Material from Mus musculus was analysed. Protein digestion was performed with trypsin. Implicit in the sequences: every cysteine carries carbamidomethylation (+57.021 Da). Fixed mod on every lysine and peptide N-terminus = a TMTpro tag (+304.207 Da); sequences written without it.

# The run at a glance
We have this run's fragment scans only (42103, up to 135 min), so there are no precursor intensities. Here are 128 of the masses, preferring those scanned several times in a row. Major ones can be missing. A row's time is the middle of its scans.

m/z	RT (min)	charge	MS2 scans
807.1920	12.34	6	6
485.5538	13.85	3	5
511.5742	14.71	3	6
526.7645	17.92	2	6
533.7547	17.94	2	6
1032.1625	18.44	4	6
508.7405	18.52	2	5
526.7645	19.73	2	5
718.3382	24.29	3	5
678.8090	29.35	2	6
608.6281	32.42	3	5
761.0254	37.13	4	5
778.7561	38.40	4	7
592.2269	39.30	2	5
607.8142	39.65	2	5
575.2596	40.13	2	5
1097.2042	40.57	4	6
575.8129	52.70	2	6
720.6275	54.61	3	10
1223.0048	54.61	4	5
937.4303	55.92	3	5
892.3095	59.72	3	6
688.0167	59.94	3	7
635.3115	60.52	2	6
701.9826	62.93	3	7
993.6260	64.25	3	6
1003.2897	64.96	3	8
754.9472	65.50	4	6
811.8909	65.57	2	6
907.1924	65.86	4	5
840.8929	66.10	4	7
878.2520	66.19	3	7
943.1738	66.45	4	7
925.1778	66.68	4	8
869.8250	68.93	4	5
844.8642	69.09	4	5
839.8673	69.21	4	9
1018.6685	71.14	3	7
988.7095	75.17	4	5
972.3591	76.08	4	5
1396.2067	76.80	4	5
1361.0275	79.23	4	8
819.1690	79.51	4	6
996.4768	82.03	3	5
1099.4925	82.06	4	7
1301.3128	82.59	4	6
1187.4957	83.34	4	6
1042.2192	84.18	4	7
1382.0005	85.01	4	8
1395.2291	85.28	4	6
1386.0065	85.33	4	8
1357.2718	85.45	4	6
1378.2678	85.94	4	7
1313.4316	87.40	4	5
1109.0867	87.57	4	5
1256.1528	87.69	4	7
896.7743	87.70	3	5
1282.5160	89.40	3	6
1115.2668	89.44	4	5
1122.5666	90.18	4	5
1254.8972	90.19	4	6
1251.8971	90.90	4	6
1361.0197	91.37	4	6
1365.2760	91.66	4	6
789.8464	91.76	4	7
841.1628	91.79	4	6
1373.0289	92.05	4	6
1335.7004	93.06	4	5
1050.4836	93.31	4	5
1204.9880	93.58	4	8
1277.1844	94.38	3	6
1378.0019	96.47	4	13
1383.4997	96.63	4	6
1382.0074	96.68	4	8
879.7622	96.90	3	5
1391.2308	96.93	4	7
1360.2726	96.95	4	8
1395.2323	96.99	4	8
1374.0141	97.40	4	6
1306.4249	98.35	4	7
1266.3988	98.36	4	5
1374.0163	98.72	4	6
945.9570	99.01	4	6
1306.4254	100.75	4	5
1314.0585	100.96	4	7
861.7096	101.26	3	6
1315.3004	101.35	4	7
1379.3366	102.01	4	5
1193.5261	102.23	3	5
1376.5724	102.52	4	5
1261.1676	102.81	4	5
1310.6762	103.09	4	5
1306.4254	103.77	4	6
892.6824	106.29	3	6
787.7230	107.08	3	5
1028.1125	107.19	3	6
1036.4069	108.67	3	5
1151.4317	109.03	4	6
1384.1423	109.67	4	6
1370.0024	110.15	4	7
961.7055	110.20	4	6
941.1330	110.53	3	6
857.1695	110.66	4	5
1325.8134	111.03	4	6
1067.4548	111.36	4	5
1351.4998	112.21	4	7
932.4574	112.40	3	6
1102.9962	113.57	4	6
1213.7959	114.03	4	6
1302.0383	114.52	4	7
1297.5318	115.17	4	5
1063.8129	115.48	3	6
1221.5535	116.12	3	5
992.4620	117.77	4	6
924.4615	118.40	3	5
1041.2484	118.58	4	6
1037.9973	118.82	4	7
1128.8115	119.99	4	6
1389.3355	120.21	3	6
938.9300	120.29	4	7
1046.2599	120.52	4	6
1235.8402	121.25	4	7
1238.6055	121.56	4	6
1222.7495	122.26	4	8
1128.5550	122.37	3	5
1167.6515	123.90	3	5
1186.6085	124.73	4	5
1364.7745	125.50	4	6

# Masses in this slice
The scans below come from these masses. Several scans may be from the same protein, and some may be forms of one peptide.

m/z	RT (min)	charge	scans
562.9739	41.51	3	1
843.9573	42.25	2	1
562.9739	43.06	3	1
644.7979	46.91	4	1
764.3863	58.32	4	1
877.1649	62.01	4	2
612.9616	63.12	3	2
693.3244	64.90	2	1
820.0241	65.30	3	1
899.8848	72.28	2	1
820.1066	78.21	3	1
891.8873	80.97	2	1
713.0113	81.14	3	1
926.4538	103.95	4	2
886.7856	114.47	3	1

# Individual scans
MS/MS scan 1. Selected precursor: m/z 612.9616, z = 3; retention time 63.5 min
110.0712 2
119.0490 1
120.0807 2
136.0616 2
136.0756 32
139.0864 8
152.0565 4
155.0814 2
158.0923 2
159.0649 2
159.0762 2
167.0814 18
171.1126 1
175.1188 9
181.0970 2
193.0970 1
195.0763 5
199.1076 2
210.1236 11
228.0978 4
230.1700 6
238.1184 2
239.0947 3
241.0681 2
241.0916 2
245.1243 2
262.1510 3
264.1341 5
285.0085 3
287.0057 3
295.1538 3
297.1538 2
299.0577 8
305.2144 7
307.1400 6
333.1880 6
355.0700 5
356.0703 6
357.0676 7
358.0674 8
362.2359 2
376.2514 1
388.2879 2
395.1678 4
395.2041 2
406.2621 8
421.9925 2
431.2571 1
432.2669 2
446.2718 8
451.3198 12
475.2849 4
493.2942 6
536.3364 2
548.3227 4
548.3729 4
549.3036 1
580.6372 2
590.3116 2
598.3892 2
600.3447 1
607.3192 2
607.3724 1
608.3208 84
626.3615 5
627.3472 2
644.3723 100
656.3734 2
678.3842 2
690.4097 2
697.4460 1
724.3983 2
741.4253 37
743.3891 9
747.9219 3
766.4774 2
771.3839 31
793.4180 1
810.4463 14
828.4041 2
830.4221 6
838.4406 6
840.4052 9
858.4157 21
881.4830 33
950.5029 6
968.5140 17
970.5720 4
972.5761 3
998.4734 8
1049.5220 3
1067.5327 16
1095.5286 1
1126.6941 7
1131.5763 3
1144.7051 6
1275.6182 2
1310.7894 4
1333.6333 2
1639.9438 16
Likeliest peptide: TSDYSAS[+79.9663]PPTLASR (prob. 99%)
Source protein: Beta-gamma crystallin domain containing 3 (Crybg3, A0A338P6N4)
Peak identities:
* 644.3723 = y6
* 608.3208 = b3
* 741.4253 = y7
* 881.4830 = y9-H3PO4
* 136.0756 = imm Y
* 771.3839 = b4
* 858.4157 = b5
* 968.5140 = y10-H3PO4
* 810.4463 = y8-H3PO4
* 743.3891 = a4
* 840.4052 = b5-H2O
* 175.1188 = y1
* 998.4734 = b7-H3PO4
* 406.2621 = b1
* 446.2718 = y4
* 305.2144 = whole tag
* 333.1880 = y3
* 493.2942 = b2
* 830.4221 = a5
* 626.3615 = y6-H2O
* 475.2849 = b2-H2O
* 262.1510 = y2
* 1131.5763 = y11-H3PO4
* 724.3983 = y7-NH3
* 627.3472 = y6-NH3
* 158.0923 = y1-NH3
* 590.3116 = b3-H2O
* 199.1076 = int. PT
* 159.0762 = int. SA
* 245.1243 = y2-NH3
* 181.0970 = int. PT-H2O
* 1333.6333 = y13-H3PO4
* 1095.5286 = b8-H3PO4
* 171.1126 = int. PT-CO

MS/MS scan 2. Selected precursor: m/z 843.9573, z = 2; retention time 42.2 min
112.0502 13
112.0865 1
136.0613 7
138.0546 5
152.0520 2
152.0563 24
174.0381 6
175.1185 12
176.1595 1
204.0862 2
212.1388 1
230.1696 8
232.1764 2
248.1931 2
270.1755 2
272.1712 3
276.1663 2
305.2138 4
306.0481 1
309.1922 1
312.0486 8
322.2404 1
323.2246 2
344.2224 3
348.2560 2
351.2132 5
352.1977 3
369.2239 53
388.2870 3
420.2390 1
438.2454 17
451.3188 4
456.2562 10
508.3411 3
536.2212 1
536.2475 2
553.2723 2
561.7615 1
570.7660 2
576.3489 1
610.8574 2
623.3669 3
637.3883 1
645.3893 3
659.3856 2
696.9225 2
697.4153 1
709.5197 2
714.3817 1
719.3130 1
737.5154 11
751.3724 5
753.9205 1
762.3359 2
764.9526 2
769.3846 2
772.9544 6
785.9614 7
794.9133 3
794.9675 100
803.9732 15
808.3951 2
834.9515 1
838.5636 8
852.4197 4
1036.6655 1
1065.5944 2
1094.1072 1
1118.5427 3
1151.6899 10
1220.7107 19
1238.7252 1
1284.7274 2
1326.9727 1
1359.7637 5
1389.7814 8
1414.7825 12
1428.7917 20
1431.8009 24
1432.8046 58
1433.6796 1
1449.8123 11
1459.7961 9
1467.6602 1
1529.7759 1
Likeliest peptide: KTPTDS[+79.9663]PPR (prob. 99%)
Source protein: Beta-gamma crystallin domain containing 3 (Crybg3, A0A338P6N4)
Peak identities:
* 794.9675 = precursor-H3PO4^2+
* 369.2239 = y3
* 1220.7107 = b6-H3PO4
* 438.2454 = y4-H3PO4
* 175.1185 = y1
* 737.5154 = b1
* 1151.6899 = b5
* 838.5636 = b2
* 351.2132 = y3-H2O
* 751.3724 = y7-H3PO4
* 305.2138 = whole tag
* 852.4197 = y8-H3PO4
* 352.1977 = y3-NH3
* 272.1712 = y2
* 553.2723 = y5-H3PO4
* 659.3856 = b7-H3PO4^2+
* 610.8574 = b6-H3PO4^2+
* 709.5197 = a1
* 834.9515 = precursor-H2O^2+
* 536.2212 = y4
* 576.3489 = b5^2+
* 1036.6655 = b4
* 112.0865 = imm R-NH3

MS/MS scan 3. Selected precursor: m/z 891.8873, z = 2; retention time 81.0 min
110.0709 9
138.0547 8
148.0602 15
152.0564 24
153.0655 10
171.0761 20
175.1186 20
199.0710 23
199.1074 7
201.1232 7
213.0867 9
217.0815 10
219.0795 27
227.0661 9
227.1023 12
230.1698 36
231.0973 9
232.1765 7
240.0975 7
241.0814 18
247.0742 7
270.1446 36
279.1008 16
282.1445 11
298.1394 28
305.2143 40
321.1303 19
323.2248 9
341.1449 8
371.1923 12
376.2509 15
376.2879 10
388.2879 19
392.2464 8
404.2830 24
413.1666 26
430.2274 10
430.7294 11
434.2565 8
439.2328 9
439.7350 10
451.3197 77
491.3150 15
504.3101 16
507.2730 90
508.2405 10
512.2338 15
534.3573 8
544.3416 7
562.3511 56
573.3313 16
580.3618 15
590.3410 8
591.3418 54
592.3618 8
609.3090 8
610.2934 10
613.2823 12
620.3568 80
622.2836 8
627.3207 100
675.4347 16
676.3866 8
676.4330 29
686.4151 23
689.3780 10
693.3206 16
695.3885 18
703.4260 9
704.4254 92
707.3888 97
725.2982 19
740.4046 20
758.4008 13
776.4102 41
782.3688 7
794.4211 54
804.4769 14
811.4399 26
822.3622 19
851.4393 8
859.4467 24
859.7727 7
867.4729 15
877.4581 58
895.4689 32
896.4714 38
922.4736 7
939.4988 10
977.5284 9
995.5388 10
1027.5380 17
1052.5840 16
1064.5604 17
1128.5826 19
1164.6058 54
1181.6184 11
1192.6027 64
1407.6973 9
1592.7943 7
Likeliest peptide: SDISSTVS[+79.9663]EVDME (prob. 95%)
Source protein: Pre-rRNA-processing protein TSR1 homolog (Tsr1, Q5SWD9)
Peak identities:
* 707.3888 = b4
* 507.2730 = b2
* 620.3568 = b3
* 1192.6027 = b9-H3PO4
* 877.4581 = b6-H2O
* 794.4211 = b5
* 776.4102 = b5-H2O
* 305.2143 = whole tag
* 895.4689 = b6
* 279.1008 = y2
* 867.4729 = a6
* 148.0602 = y1
* 689.3780 = b4-H2O
* 592.3618 = a3
* 392.2464 = b1

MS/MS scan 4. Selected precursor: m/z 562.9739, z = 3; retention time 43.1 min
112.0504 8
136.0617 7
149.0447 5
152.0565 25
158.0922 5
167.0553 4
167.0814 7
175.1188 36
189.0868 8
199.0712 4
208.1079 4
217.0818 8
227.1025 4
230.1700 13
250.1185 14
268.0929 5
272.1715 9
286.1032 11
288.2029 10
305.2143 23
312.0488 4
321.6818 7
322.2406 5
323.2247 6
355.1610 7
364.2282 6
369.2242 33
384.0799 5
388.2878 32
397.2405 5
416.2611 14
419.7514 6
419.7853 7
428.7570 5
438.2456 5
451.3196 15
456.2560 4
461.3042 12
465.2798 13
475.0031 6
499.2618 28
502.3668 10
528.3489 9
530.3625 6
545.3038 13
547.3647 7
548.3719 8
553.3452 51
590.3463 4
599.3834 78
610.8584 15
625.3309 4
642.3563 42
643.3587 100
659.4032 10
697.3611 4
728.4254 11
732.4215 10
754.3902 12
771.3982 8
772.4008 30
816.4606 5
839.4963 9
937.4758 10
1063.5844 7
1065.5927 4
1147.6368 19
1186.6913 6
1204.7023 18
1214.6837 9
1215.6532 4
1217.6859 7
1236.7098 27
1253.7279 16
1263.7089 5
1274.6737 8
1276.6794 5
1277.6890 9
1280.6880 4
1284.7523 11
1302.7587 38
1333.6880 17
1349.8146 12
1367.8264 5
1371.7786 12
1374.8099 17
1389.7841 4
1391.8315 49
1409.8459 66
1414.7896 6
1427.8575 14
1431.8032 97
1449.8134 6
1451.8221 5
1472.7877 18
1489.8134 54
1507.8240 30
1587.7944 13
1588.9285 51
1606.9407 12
Same neutral mass as scan 2, at another charge. Shared peaks include scan 2's y1, y2 and y3.
Likeliest peptide: KTPTDS[+79.9663]PPR (prob. 60%); or KTPT[+79.9663]DSPPR (prob. 30%)
Positional isomers that this scan does not fully resolve.
Source protein: Beta-gamma crystallin domain containing 3 (Crybg3, A0A338P6N4)
Peak identities for the leading candidate:
* 175.1188 = y1
* 369.2242 = y3
* 305.2143 = whole tag
* 610.8584 = b6-H3PO4^2+
* 272.1715 = y2
* 419.7853 = b2^2+
* 158.0922 = y1-NH3
* 438.2456 = y4-H3PO4

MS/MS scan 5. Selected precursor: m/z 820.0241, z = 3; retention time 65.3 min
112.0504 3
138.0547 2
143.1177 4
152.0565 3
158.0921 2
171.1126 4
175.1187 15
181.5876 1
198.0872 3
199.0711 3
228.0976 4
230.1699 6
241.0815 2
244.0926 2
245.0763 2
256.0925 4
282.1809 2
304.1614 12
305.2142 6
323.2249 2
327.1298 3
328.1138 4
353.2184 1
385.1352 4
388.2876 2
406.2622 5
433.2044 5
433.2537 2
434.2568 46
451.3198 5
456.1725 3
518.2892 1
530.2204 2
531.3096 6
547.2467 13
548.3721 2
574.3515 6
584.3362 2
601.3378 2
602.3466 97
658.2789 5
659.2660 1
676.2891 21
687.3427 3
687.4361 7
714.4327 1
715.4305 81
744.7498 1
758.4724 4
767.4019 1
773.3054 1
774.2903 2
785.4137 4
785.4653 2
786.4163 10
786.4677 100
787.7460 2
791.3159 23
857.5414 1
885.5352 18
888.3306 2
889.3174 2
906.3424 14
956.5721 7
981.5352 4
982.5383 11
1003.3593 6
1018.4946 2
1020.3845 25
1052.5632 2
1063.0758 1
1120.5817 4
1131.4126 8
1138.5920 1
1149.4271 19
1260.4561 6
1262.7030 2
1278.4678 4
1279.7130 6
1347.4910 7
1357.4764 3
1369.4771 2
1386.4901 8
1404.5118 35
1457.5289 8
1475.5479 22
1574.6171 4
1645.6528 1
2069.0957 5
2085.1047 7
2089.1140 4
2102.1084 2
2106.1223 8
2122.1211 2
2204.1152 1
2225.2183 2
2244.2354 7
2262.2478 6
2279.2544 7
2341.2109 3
Likeliest peptide: EPALAVAGS[+79.9663]EENDDENEER (prob. 99%)
Source protein: Peptidylprolyl isomerase domain and WD repeat-containing protein 1 (Ppwd1, Q8CEC6)
Peak identities:
* 786.4677 = b5
* 602.3466 = b3
* 715.4305 = b4
* 434.2568 = b1
* 1404.5118 = y12-H3PO4
* 1020.3845 = y8
* 791.3159 = y6
* 1475.5479 = y13-H3PO4
* 676.2891 = y5
* 1149.4271 = y9
* 885.5352 = b6
* 175.1187 = y1
* 906.3424 = y7
* 547.2467 = y4
* 304.1614 = y2
* 1131.4126 = y9-H2O
* 687.4361 = a4
* 956.5721 = b7
* 1347.4910 = y11-H3PO4
* 1003.3593 = y8-NH3
* 574.3515 = a3
* 305.2142 = whole tag
* 531.3096 = b2
* 1260.4561 = y10-H2O
* 433.2044 = y3
* 406.2622 = a1
* 658.2789 = y5-H2O
* 1574.6171 = y14-H3PO4
* 1278.4678 = y10
* 758.4724 = a5
* 143.1177 = int. AV-CO
* 171.1126 = int. AV
* 530.2204 = y4-NH3
* 584.3362 = b3-H2O
* 244.0926 = int. EN
* 282.1809 = int. PAL
* 889.3174 = y7-NH3
* 158.0921 = y1-NH3
* 774.2903 = y6-NH3
* 888.3306 = y7-H2O
* 245.0763 = int. DE
* 857.5414 = a6
* 353.2184 = int. PALA
* 1645.6528 = y15-H3PO4
* 659.2660 = y5-NH3
* 773.3054 = y6-H2O

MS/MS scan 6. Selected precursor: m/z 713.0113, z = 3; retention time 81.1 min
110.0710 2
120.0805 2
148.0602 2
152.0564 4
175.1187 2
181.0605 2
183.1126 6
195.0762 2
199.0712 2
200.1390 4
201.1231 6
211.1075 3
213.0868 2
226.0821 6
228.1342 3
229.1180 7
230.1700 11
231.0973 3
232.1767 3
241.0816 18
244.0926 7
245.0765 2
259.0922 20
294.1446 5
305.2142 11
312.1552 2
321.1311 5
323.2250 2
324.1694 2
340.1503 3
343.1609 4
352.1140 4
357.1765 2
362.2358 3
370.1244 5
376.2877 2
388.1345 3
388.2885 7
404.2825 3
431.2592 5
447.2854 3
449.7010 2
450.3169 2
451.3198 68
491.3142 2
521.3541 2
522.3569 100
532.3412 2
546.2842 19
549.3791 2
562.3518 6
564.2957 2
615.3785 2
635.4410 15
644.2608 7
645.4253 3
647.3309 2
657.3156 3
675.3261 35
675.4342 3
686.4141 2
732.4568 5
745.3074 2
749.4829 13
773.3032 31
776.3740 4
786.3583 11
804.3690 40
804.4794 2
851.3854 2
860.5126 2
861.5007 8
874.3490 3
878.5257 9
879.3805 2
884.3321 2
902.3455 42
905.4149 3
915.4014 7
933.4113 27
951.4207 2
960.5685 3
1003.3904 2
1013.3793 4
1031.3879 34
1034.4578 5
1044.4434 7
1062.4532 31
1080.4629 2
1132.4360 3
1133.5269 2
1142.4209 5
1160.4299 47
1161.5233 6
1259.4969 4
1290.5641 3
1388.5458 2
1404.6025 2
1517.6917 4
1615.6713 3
Likeliest peptide: GS[+79.9663]DEEEEVENLAK (prob. 99%)
Source protein: UBX domain-containing protein 7 (Ubxn7, Q6P5G6)
Peak identities:
* 522.3569 = y2
* 451.3198 = y1
* 1160.4299 = b7
* 902.3455 = b5
* 804.3690 = b5-H3PO4
* 675.3261 = b4-H3PO4
* 1031.3879 = b6
* 773.3032 = b4
* 1062.4532 = b7-H3PO4
* 933.4113 = b6-H3PO4
* 259.0922 = int. EE
* 546.2842 = b3-H3PO4
* 241.0816 = int. EE-H2O
* 635.4410 = y3
* 749.4829 = y4
* 305.2142 = whole tag
* 878.5257 = y5
* 861.5007 = y5-NH3
* 644.2608 = b3
* 229.1180 = int. EV
* 244.0926 = int. EN
* 1161.5233 = b8-H3PO4
* 226.0821 = int. EN-H2O
* 201.1231 = int. EV-CO
* 431.2592 = b2-H3PO4
* 732.4568 = y4-NH3
* 1142.4209 = b7-H2O
* 370.1244 = int. EEE-H2O
* 1517.6917 = b11-H3PO4
* 1259.4969 = b8
* 1013.3793 = b6-H2O
* 343.1609 = int. VEN
* 200.1390 = int. NL-CO
* 388.1345 = int. EEE
* 211.1075 = int. EV-H2O
* 1290.5641 = b9-H3PO4
* 1132.4360 = a7
* 362.2358 = b1
* 231.0973 = int. EE-CO
* 1615.6713 = b11
* 960.5685 = y6-NH3
* 874.3490 = a5
* 228.1342 = int. NL
* 884.3321 = b5-H2O
* 357.1765 = int. ENL
* 1404.6025 = b10-H3PO4
* 860.5126 = y5-H2O
* 1388.5458 = b9
* 745.3074 = a4
* 1003.3904 = a6
* 245.0765 = int. DE

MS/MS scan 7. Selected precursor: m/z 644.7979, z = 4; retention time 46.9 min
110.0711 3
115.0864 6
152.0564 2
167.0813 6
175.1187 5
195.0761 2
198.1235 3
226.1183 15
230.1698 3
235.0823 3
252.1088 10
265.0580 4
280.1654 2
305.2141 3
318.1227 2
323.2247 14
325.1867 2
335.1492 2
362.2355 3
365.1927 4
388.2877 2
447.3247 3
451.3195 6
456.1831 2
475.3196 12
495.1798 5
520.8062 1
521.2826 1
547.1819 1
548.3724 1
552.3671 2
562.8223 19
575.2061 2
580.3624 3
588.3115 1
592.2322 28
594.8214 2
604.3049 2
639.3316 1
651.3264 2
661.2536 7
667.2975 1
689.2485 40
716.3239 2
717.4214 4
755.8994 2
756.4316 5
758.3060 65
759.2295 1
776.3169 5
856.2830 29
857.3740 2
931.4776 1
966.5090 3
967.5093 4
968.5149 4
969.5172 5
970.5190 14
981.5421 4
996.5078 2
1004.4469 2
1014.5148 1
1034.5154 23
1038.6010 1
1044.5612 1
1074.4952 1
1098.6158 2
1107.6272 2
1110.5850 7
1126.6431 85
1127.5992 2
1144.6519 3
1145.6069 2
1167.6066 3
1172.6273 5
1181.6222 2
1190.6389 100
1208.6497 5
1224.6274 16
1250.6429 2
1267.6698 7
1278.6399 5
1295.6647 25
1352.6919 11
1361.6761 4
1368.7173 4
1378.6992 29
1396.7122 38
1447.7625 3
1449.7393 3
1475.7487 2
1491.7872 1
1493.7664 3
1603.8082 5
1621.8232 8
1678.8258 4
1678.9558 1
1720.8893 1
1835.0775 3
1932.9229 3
Likeliest peptide: NHLSPQEGGATPQVPS[+79.9663]PCCR (prob. 99%)
Source protein: Sentrin-specific protease 3 (Senp3, Q9EP97)
Peak identities:
* 758.3060 = y6-H3PO4
* 1396.7122 = b11
* 1378.6992 = b11-H2O
* 856.2830 = y6
* 592.2322 = y4
* 1295.6647 = b10
* 1224.6274 = b9
* 1621.8232 = b13
* 1267.6698 = a10
* 661.2536 = y5-H3PO4
* 1110.5850 = b7
* 1278.6399 = b10-NH3
* 1603.8082 = b13-H2O
* 495.1798 = y3
* 756.4316 = b4
* 175.1187 = y1
* 1368.7173 = a11
* 981.5421 = b6
* 305.2141 = whole tag
* 1493.7664 = b12
* 110.0711 = imm H
* 1167.6066 = b8
* 318.1227 = y2-NH3
* 1475.7487 = b12-H2O
* 335.1492 = y2
* 325.1867 = int. PQV
* 604.3049 = b9-NH3^2+
* 575.2061 = y4-NH3
* 857.3740 = y7-H3PO4
* 639.3316 = b10-H2O^2+
* 759.2295 = y5
* 1720.8893 = b14

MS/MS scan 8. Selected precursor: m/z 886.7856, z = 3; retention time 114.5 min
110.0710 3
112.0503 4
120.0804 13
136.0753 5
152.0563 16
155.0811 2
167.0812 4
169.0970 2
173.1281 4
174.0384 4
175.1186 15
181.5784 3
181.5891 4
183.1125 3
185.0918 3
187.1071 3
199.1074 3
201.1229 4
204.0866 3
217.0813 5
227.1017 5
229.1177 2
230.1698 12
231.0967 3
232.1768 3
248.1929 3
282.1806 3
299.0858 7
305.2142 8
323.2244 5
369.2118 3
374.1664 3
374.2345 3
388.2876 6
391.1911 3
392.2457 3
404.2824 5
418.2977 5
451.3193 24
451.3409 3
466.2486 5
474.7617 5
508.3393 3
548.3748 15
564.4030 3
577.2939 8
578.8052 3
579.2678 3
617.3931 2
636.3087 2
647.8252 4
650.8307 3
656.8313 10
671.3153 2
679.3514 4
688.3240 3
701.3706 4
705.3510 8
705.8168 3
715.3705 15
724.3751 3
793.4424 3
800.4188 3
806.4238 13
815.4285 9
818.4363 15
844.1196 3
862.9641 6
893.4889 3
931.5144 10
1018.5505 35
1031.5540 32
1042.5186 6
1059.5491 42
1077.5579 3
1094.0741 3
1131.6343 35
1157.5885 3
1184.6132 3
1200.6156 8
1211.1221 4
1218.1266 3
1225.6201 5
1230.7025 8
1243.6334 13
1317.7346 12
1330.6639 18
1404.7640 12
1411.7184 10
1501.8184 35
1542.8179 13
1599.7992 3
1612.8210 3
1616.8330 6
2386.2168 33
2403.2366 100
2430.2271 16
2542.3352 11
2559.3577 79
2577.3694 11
Likeliest peptide: SRES[+79.9663]ANQPSSVLSLLQSVSER (prob. 80%); or S[+79.9663]RESANQPSSVLSLLQSVSER (prob. 20%)
Positional isomers that this scan does not fully resolve.
Source protein: Beta-gamma crystallin domain containing 3 (Crybg3, A0A338P6N4)
Peak identities for the leading candidate:
* 1059.5491 = b7-H3PO4
* 1501.8184 = y14
* 1018.5505 = y9
* 1131.6343 = y10
* 1330.6639 = b10-H3PO4
* 818.4363 = y7
* 175.1186 = y1
* 715.3705 = b11-H3PO4^2+
* 1542.8179 = b12-H3PO4
* 1243.6334 = b9-H3PO4
* 1317.7346 = y12
* 1404.7640 = y13
* 931.5144 = y8
* 1230.7025 = y11
* 305.2142 = whole tag
* 705.3510 = y6
* 577.2939 = y5
* 466.2486 = b6-H3PO4^2+
* 578.8052 = b8-H3PO4^2+
* 688.3240 = y6-NH3
* 374.1664 = y3-NH3
* 705.8168 = b10-H2O^2+
* 800.4188 = y7-H2O
* 391.1911 = y3
* 392.2457 = b1
* 579.2678 = b7^2+

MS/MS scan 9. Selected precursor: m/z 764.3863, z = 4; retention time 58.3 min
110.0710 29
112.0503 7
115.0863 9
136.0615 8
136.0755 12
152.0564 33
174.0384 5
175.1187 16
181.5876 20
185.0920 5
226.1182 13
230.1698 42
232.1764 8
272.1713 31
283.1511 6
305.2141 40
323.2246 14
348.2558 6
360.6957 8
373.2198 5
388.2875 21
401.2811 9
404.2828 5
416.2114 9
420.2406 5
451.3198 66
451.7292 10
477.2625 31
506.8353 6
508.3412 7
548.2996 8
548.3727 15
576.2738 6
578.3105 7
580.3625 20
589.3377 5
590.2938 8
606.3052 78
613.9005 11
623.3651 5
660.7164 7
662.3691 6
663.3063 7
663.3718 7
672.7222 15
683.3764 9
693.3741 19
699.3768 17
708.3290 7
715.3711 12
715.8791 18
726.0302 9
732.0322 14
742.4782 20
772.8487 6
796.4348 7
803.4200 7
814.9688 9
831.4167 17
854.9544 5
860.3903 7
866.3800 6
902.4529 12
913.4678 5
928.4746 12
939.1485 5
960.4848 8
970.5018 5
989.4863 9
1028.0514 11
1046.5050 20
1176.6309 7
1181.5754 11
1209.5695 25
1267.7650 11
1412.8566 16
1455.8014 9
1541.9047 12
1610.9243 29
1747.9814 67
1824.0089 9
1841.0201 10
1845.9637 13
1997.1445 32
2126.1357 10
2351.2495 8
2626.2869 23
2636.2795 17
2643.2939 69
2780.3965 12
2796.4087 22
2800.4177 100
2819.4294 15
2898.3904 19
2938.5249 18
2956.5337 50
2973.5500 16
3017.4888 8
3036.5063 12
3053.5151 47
Likeliest peptide: GDEPQASGYHS[+79.9663]EGETLKEK (prob. 99%)
Source protein: Ubiquitin carboxyl-terminal hydrolase 54 (Usp54, Q8BL06)
Peak identities:
* 606.3052 = b3
* 1747.9814 = y10-H3PO4
* 451.3198 = y1
* 305.2141 = whole tag
* 477.2625 = b2
* 1610.9243 = y9-H3PO4
* 110.0710 = imm H
* 1209.5695 = b9
* 580.3625 = y2
* 1046.5050 = b8
* 831.4167 = b5
* 1412.8566 = y7
* 1845.9637 = y10
* 902.4529 = b6
* 136.0755 = imm Y
* 1541.9047 = y8
* 1181.5754 = a9
* 613.9005 = y5^2+
* 1028.0514 = y13-H3PO4^2+
* 2126.1357 = y14-H3PO4
* 989.4863 = b7
* 2351.2495 = y16-H3PO4
* 803.4200 = a5
* 708.3290 = b11-H3PO4^2+
* 578.3105 = a3
* 506.8353 = y3^2+
* 772.8487 = b12-H3PO4^2+
* 854.9544 = y9^2+

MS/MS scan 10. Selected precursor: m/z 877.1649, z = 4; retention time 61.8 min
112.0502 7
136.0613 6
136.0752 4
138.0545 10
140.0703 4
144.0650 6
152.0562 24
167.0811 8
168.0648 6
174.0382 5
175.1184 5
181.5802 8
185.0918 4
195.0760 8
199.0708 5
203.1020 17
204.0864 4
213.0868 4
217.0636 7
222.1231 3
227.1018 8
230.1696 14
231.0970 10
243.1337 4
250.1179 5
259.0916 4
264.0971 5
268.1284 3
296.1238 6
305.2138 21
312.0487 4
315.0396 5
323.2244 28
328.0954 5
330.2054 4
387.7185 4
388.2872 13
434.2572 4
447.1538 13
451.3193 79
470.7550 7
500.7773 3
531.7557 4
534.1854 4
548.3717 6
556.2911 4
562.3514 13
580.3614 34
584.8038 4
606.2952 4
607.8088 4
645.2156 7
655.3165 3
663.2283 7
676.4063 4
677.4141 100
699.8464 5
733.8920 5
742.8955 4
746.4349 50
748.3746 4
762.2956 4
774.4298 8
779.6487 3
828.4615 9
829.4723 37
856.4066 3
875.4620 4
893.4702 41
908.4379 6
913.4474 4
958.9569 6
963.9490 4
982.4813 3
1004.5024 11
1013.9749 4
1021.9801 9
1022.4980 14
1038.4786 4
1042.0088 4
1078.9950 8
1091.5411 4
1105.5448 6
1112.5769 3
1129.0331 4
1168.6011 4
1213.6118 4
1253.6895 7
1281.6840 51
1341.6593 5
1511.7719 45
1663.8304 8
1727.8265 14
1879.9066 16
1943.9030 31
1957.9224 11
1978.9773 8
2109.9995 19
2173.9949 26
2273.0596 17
Likeliest peptide: TEPGTATNHQGLPSM[+15.9949]DSEVLEM[+15.9949]S[+79.9663]PEK (prob. 99%)
Source protein: UBX domain-containing protein 7 (Ubxn7, Q6P5G6)
Peak identities:
* 677.4141 = y3
* 451.3193 = y1
* 746.4349 = y4-H3PO4
* 1511.7719 = b12
* 893.4702 = y5-H3PO4
* 580.3614 = y2
* 2173.9949 = b18
* 305.2138 = whole tag
* 2109.9995 = b18-CH4SO
* 2273.0596 = b19
* 447.1538 = int. PSM[+15.9949]D
* 562.3514 = y2-H2O
* 1957.9224 = b16
* 167.0811 = int. PS-H2O
* 1078.9950 = b18-NH3^2+
* 227.1018 = int. EP
* 663.2283 = int. PSM[+15.9949]DSE
* 315.0396 = int. M[+15.9949]S[+79.9663]
* 1341.6593 = b10
* 699.8464 = b11^2+
* 330.2054 = y3-H2O^2+
* 534.1854 = int. PSM[+15.9949]DS
* 185.0918 = int. PS
* 243.1337 = int. LE
* 1213.6118 = b9
* 1013.9749 = b17-H2O^2+

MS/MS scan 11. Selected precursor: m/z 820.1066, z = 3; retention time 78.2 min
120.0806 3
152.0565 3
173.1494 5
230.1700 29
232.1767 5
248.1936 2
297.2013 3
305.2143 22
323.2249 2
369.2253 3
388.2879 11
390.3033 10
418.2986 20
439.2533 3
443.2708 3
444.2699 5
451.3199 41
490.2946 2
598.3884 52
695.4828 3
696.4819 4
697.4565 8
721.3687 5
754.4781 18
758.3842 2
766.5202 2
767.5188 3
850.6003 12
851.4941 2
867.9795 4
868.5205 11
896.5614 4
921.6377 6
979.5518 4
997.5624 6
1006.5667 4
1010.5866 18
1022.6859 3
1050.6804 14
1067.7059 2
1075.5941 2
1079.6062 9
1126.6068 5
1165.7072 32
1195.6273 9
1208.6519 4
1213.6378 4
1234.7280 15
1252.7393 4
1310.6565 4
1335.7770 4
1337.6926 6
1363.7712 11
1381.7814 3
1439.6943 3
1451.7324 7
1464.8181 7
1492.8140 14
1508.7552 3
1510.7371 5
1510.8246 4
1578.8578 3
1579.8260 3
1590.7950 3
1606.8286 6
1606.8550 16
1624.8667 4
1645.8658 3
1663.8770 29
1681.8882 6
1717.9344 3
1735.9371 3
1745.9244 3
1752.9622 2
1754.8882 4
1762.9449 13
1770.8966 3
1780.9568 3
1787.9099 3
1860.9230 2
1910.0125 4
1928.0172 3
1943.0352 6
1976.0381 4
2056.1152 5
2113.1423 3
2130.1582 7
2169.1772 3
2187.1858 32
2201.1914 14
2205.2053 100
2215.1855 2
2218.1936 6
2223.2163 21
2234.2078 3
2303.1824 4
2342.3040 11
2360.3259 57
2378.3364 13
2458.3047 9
Likeliest peptide: IKAEDS[+79.9663]EENGVFK (prob. 99%)
Source protein: Integrin-binding sialoprotein (Ibsp, Q61711)
Peak identities:
* 598.3884 = y2
* 451.3199 = y1
* 1165.7072 = b5
* 1663.8770 = b10-H3PO4
* 305.2143 = whole tag
* 418.2986 = b1
* 754.4781 = y4
* 1606.8550 = b9-H3PO4
* 1234.7280 = b6-H3PO4
* 1050.6804 = b4
* 1492.8140 = b8-H3PO4
* 1762.9449 = b11-H3PO4
* 850.6003 = b2
* 868.5205 = y5
* 1363.7712 = b7-H3PO4
* 390.3033 = a1
* 1195.6273 = y8-H3PO4
* 2458.3047 = precursor
* 697.4565 = y3
* 921.6377 = b3
* 997.5624 = y6
* 1943.0352 = y12-H3PO4
* 1126.6068 = y7
* 1510.7371 = y11-H3PO4
* 1910.0125 = b12-H3PO4
* 1310.6565 = y9-H3PO4
* 979.5518 = y6-H2O
* 1439.6943 = y10-H3PO4
* 120.0806 = imm F
* 1590.7950 = b8
* 1022.6859 = a4
* 369.2253 = y4-NH3^2+
* 1860.9230 = b11
* 851.4941 = y5-NH3

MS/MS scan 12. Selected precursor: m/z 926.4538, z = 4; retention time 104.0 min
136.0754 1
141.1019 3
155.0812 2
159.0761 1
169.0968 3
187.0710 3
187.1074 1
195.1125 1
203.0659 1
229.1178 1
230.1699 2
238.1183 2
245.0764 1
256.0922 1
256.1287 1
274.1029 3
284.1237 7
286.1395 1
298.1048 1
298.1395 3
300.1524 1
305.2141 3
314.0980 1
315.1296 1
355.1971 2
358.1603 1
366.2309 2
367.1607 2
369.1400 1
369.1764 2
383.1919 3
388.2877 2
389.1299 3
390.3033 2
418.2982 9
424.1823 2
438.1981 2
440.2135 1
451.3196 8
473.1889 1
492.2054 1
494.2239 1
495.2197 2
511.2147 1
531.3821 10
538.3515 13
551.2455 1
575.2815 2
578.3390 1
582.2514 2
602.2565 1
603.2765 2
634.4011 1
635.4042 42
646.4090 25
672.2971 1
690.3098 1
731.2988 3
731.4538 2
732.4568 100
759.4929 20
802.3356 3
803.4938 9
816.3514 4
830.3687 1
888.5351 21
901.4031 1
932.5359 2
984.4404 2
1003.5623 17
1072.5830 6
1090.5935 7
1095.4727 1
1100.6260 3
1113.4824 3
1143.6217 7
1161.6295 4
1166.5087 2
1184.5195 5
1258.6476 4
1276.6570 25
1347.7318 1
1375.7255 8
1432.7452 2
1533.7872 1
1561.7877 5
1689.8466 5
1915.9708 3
Likeliest peptide: LIDLEDSADVGEQPGEVGYSGS[+79.9663]PAEAPPSK (prob. 70%); or LIDLEDSADVGEQPGEVGYS[+79.9663]GSPAEAPPSK (prob. 30%)
Positional isomers that this scan does not fully resolve.
Source protein: RalBP1-associated Eps domain-containing protein 1 (Reps1, O54916)
Peak identities for the leading candidate:
* 732.4568 = y4
* 635.4042 = y3
* 1276.6570 = b9
* 646.4090 = b3
* 888.5351 = b5
* 759.4929 = b4
* 1003.5623 = b6
* 538.3515 = y2
* 531.3821 = b2
* 418.2982 = b1
* 803.4938 = y5
* 451.3196 = y1
* 1375.7255 = b10
* 1090.5935 = b7
* 1143.6217 = b8-H2O
* 284.1237 = int. PGE
* 1072.5830 = b7-H2O
* 1689.8466 = b13
* 1561.7877 = b12
* 1258.6476 = b9-H2O
* 1161.6295 = b8
* 1915.9708 = y17-H3PO4
* 1100.6260 = y8
* 383.1919 = int. PGEV
* 187.0710 = int. AD
* 141.1019 = int. PA-CO
* 298.1395 = int. PAE
* 305.2141 = whole tag
* 389.1299 = int. DSAD
* 169.0968 = int. PA
* 274.1029 = int. DSA
* 603.2765 = int. PGEVGY
* 369.1764 = int. PAEA
* 1432.7452 = b11
* 390.3033 = a1
* 155.0812 = int. PG
* 932.5359 = y6
* 358.1603 = int. DLE
* 440.2135 = int. PGEVG
* 315.1296 = int. GEQ
* 286.1395 = int. ADV
* 159.0761 = int. SA
* 256.0922 = int. DSA-H2O
* 1533.7872 = y13-H3PO4
* 245.0764 = int. ED
* 136.0754 = imm Y
* 1347.7318 = a10
* 203.0659 = int. DS
* 195.1125 = int. PP
* 473.1889 = int. DLED
* 229.1178 = int. ID

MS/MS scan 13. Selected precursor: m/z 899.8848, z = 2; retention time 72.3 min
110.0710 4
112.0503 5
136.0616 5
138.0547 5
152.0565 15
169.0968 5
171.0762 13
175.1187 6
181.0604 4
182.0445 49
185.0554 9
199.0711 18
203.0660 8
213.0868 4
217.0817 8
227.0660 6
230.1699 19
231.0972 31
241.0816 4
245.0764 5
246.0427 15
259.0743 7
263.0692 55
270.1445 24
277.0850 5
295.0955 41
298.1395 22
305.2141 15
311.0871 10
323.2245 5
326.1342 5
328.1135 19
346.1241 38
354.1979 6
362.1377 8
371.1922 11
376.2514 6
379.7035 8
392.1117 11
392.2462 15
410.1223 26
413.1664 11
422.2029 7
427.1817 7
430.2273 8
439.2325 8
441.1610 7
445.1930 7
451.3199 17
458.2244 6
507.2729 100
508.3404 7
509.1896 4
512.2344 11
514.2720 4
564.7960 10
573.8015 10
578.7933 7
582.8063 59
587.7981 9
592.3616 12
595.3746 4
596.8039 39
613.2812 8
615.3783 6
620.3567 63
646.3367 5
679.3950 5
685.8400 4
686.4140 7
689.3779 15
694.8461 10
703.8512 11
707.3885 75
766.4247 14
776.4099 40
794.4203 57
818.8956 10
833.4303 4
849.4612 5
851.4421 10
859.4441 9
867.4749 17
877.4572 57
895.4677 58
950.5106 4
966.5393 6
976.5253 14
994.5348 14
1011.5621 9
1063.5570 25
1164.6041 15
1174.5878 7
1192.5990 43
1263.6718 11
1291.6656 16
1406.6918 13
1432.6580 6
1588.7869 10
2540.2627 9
Relative to scan 3, the neutral mass is about 16.00 Da heavier. Recurring here: that scan's b1, b2, b3, b4, b5 and b6. Shifted by that mass: that scan's y2 to 295.0955.
Likeliest peptide: SDISSTVS[+79.9663]EVDM[+15.9949]E (prob. 99%)
Source protein: Pre-rRNA-processing protein TSR1 homolog (Tsr1, Q5SWD9)
Peak identities:
* 507.2729 = b2
* 707.3885 = b4
* 620.3567 = b3
* 895.4677 = b6
* 794.4203 = b5
* 877.4572 = b6-H2O
* 263.0692 = int. DM[+15.9949]
* 1192.5990 = b9-H3PO4
* 295.0955 = y2
* 776.4099 = b5-H2O
* 346.1241 = y3-CH4SO
* 231.0972 = y2-CH4SO
* 410.1223 = y3
* 1063.5570 = b8-H3PO4
* 867.4749 = a6
* 1291.6656 = b10-H3PO4
* 689.3779 = b4-H2O
* 305.2141 = whole tag
* 392.2462 = b1
* 976.5253 = b7-H2O
* 766.4247 = a5
* 994.5348 = b7
* 1406.6918 = b11-H3PO4
* 592.3616 = a3
* 392.1117 = y3-H2O
* 362.1377 = int. VDM[+15.9949]
* 445.1930 = y4-CH4SO
* 966.5393 = a7
* 277.0850 = y2-H2O
* 679.3950 = a4
* 509.1896 = y4

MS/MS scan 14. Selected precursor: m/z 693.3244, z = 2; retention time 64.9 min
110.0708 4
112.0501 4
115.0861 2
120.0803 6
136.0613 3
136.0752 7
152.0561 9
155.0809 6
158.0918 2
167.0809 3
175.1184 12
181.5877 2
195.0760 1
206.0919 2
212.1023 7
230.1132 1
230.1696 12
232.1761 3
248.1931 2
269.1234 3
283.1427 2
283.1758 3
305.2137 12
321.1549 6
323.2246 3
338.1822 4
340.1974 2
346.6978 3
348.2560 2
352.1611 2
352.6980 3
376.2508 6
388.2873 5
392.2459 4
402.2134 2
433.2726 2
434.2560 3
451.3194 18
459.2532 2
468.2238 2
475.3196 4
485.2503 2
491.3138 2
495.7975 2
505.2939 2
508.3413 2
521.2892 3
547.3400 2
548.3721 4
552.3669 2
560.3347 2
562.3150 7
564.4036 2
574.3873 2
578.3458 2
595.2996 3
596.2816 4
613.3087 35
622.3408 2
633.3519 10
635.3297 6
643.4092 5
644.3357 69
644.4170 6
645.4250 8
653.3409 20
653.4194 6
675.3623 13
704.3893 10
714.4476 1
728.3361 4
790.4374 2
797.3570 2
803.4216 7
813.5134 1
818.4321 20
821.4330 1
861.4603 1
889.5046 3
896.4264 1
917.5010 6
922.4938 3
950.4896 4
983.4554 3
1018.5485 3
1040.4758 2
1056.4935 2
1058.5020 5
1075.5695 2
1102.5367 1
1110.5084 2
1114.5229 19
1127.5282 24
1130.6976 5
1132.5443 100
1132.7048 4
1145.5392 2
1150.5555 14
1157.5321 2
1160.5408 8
Likeliest peptide: SVS[+79.9663]DQFYR (prob. 99%)
Source protein: Eukaryotic translation initiation factor 5 (Eif5, P59325)
Peak identities:
* 644.3357 = precursor-H3PO4^2+
* 613.3087 = y4
* 675.3623 = b4-H3PO4
* 305.2137 = whole tag
* 175.1184 = y1
* 803.4216 = b5-H3PO4
* 136.0752 = imm Y
* 321.1549 = y2-NH3
* 120.0803 = imm F
* 338.1822 = y2
* 950.4896 = b6-H3PO4
* 392.2459 = b1
* 596.2816 = y4-NH3
* 728.3361 = y5
* 595.2996 = y4-H2O
* 485.2503 = y3
* 797.3570 = y6-H3PO4
* 468.2238 = y3-NH3
* 491.3138 = b2
* 560.3347 = b3-H3PO4
* 158.0918 = y1-NH3
* 896.4264 = y7-H3PO4

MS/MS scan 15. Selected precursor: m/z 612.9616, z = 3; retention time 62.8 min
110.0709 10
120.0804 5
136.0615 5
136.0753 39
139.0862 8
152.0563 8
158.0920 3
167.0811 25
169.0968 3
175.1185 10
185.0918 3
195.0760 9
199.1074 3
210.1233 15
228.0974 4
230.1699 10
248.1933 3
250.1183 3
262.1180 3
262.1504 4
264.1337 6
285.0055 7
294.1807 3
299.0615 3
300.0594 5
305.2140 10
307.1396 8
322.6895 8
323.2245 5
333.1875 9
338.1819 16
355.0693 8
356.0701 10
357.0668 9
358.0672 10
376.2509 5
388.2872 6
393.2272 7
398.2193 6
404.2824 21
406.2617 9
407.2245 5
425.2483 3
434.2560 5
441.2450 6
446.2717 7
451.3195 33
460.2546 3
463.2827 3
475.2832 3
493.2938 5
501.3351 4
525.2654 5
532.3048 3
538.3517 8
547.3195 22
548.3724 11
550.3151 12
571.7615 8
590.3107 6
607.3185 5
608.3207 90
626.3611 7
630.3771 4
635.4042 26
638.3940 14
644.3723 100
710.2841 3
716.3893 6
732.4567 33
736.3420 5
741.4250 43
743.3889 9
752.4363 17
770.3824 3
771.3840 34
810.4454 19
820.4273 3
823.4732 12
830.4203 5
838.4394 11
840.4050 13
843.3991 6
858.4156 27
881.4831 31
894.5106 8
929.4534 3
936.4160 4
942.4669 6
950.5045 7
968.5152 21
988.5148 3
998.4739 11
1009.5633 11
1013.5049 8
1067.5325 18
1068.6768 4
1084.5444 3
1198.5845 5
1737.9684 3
Same precursor as scan 1. Shared peaks include that scan's b4, b5, y1, y2, y3, y4, y6 and y7.
Likeliest peptide: TSDYSAS[+79.9663]PPTLASR (prob. 99%)
Source protein: Beta-gamma crystallin domain containing 3 (Crybg3, A0A338P6N4)
Peak identities:
* 644.3723 = y6
* 608.3207 = b3
* 741.4250 = y7
* 136.0753 = imm Y
* 771.3840 = b4
* 881.4831 = y9-H3PO4
* 858.4156 = b5
* 547.3195 = y5
* 968.5152 = y10-H3PO4
* 810.4454 = y8-H3PO4
* 840.4050 = b5-H2O
* 998.4739 = b7-H3PO4
* 305.2140 = whole tag
* 175.1185 = y1
* 406.2617 = b1
* 333.1875 = y3
* 743.3889 = a4
* 322.6895 = y6^2+
* 626.3611 = y6-H2O
* 446.2717 = y4
* 590.3107 = b3-H2O
* 441.2450 = y9-H3PO4^2+
* 830.4203 = a5
* 493.2938 = b2
* 262.1504 = y2
* 475.2832 = b2-H2O
* 158.0920 = y1-NH3
* 199.1074 = int. PT
* 929.4534 = b6

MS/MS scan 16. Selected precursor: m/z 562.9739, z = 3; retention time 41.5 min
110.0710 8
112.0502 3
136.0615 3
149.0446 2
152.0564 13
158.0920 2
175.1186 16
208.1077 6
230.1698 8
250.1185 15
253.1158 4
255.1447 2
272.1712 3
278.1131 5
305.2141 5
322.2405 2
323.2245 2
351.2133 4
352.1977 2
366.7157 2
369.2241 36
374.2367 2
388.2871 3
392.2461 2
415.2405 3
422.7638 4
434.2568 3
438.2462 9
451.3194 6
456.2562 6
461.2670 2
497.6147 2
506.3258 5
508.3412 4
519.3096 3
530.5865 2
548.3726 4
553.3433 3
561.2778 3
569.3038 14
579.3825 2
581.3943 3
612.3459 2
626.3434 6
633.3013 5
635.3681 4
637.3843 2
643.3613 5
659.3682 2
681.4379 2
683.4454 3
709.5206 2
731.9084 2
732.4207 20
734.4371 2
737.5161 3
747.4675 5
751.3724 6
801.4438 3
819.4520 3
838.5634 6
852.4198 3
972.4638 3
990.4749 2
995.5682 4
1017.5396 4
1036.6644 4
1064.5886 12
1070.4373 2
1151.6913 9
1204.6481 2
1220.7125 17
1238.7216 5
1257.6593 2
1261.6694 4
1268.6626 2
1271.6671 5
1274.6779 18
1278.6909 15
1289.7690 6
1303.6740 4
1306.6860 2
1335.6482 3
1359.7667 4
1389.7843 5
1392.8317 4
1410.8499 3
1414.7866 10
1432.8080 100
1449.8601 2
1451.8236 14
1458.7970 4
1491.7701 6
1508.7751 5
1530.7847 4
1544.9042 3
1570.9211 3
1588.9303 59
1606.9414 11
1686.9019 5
The same neutral mass as scan 2, at another charge. Shared peaks include scan 2's b1, b2, b4, b5, y1, y2 and y3.
Likeliest peptide: KTPTDS[+79.9663]PPR (prob. 98%)
Source protein: Beta-gamma crystallin domain containing 3 (Crybg3, A0A338P6N4)
Peak identities:
* 369.2241 = y3
* 1220.7125 = b6-H3PO4
* 175.1186 = y1
* 1151.6913 = b5
* 438.2462 = y4-H3PO4
* 838.5634 = b2
* 751.3724 = y7-H3PO4
* 305.2141 = whole tag
* 1686.9019 = precursor
* 1036.6644 = b4
* 351.2133 = y3-H2O
* 852.4198 = y8-H3PO4
* 737.5161 = b1
* 272.1712 = y2
* 255.1447 = y2-NH3
* 352.1977 = y3-NH3
* 158.0920 = y1-NH3
* 709.5206 = a1

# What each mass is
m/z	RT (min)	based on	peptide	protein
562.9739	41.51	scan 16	KTPTDS[+79.9663]PPR	Crybg3
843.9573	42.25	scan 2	KTPTDS[+79.9663]PPR	Crybg3
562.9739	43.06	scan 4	KTPTDS[+79.9663]PPR (site uncertain)	Crybg3
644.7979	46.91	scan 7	NHLSPQEGGATPQVPS[+79.9663]PCCR	Senp3
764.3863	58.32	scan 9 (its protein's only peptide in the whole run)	GDEPQASGYHS[+79.9663]EGETLKEK	Usp54 (rests on one peptide)
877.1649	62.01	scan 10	TEPGTATNHQGLPSM[+15.9949]DSEVLEM[+15.9949]S[+79.9663]PEK	Ubxn7
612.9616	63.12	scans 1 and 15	TSDYSAS[+79.9663]PPTLASR	Crybg3
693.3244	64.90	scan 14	SVS[+79.9663]DQFYR	Eif5
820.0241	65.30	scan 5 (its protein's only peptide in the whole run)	EPALAVAGS[+79.9663]EENDDENEER	Ppwd1 (rests on one peptide)
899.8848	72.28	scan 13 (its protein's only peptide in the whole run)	SDISSTVS[+79.9663]EVDM[+15.9949]E	Tsr1 (rests on one peptide)
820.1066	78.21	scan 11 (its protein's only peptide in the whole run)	IKAEDS[+79.9663]EENGVFK	Ibsp (rests on one peptide)
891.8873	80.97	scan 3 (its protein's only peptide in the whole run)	SDISSTVS[+79.9663]EVDME	Tsr1 (rests on one peptide)
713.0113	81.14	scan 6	GS[+79.9663]DEEEEVENLAK	Ubxn7
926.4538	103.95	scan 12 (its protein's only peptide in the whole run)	LIDLEDSADVGEQPGEVGYSGS[+79.9663]PAEAPPSK (site uncertain)	Reps1 (rests on one peptide)
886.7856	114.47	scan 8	SRES[+79.9663]ANQPSSVLSLLQSVSER (site uncertain)	Crybg3

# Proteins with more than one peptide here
- Scans 1, 2, 4, 8, 15 and 16: 3 peptides of Beta-gamma crystallin domain containing 3 (Crybg3, A0A338P6N4). These scans cover residues 391-399, 643-656 and 2096-2116 of its 2952 residues.
- Scans 6 and 10: 2 peptides of UBX domain-containing protein 7 (Ubxn7, Q6P5G6). These scans cover residues 312-324 and 351-376 of its 467 residues.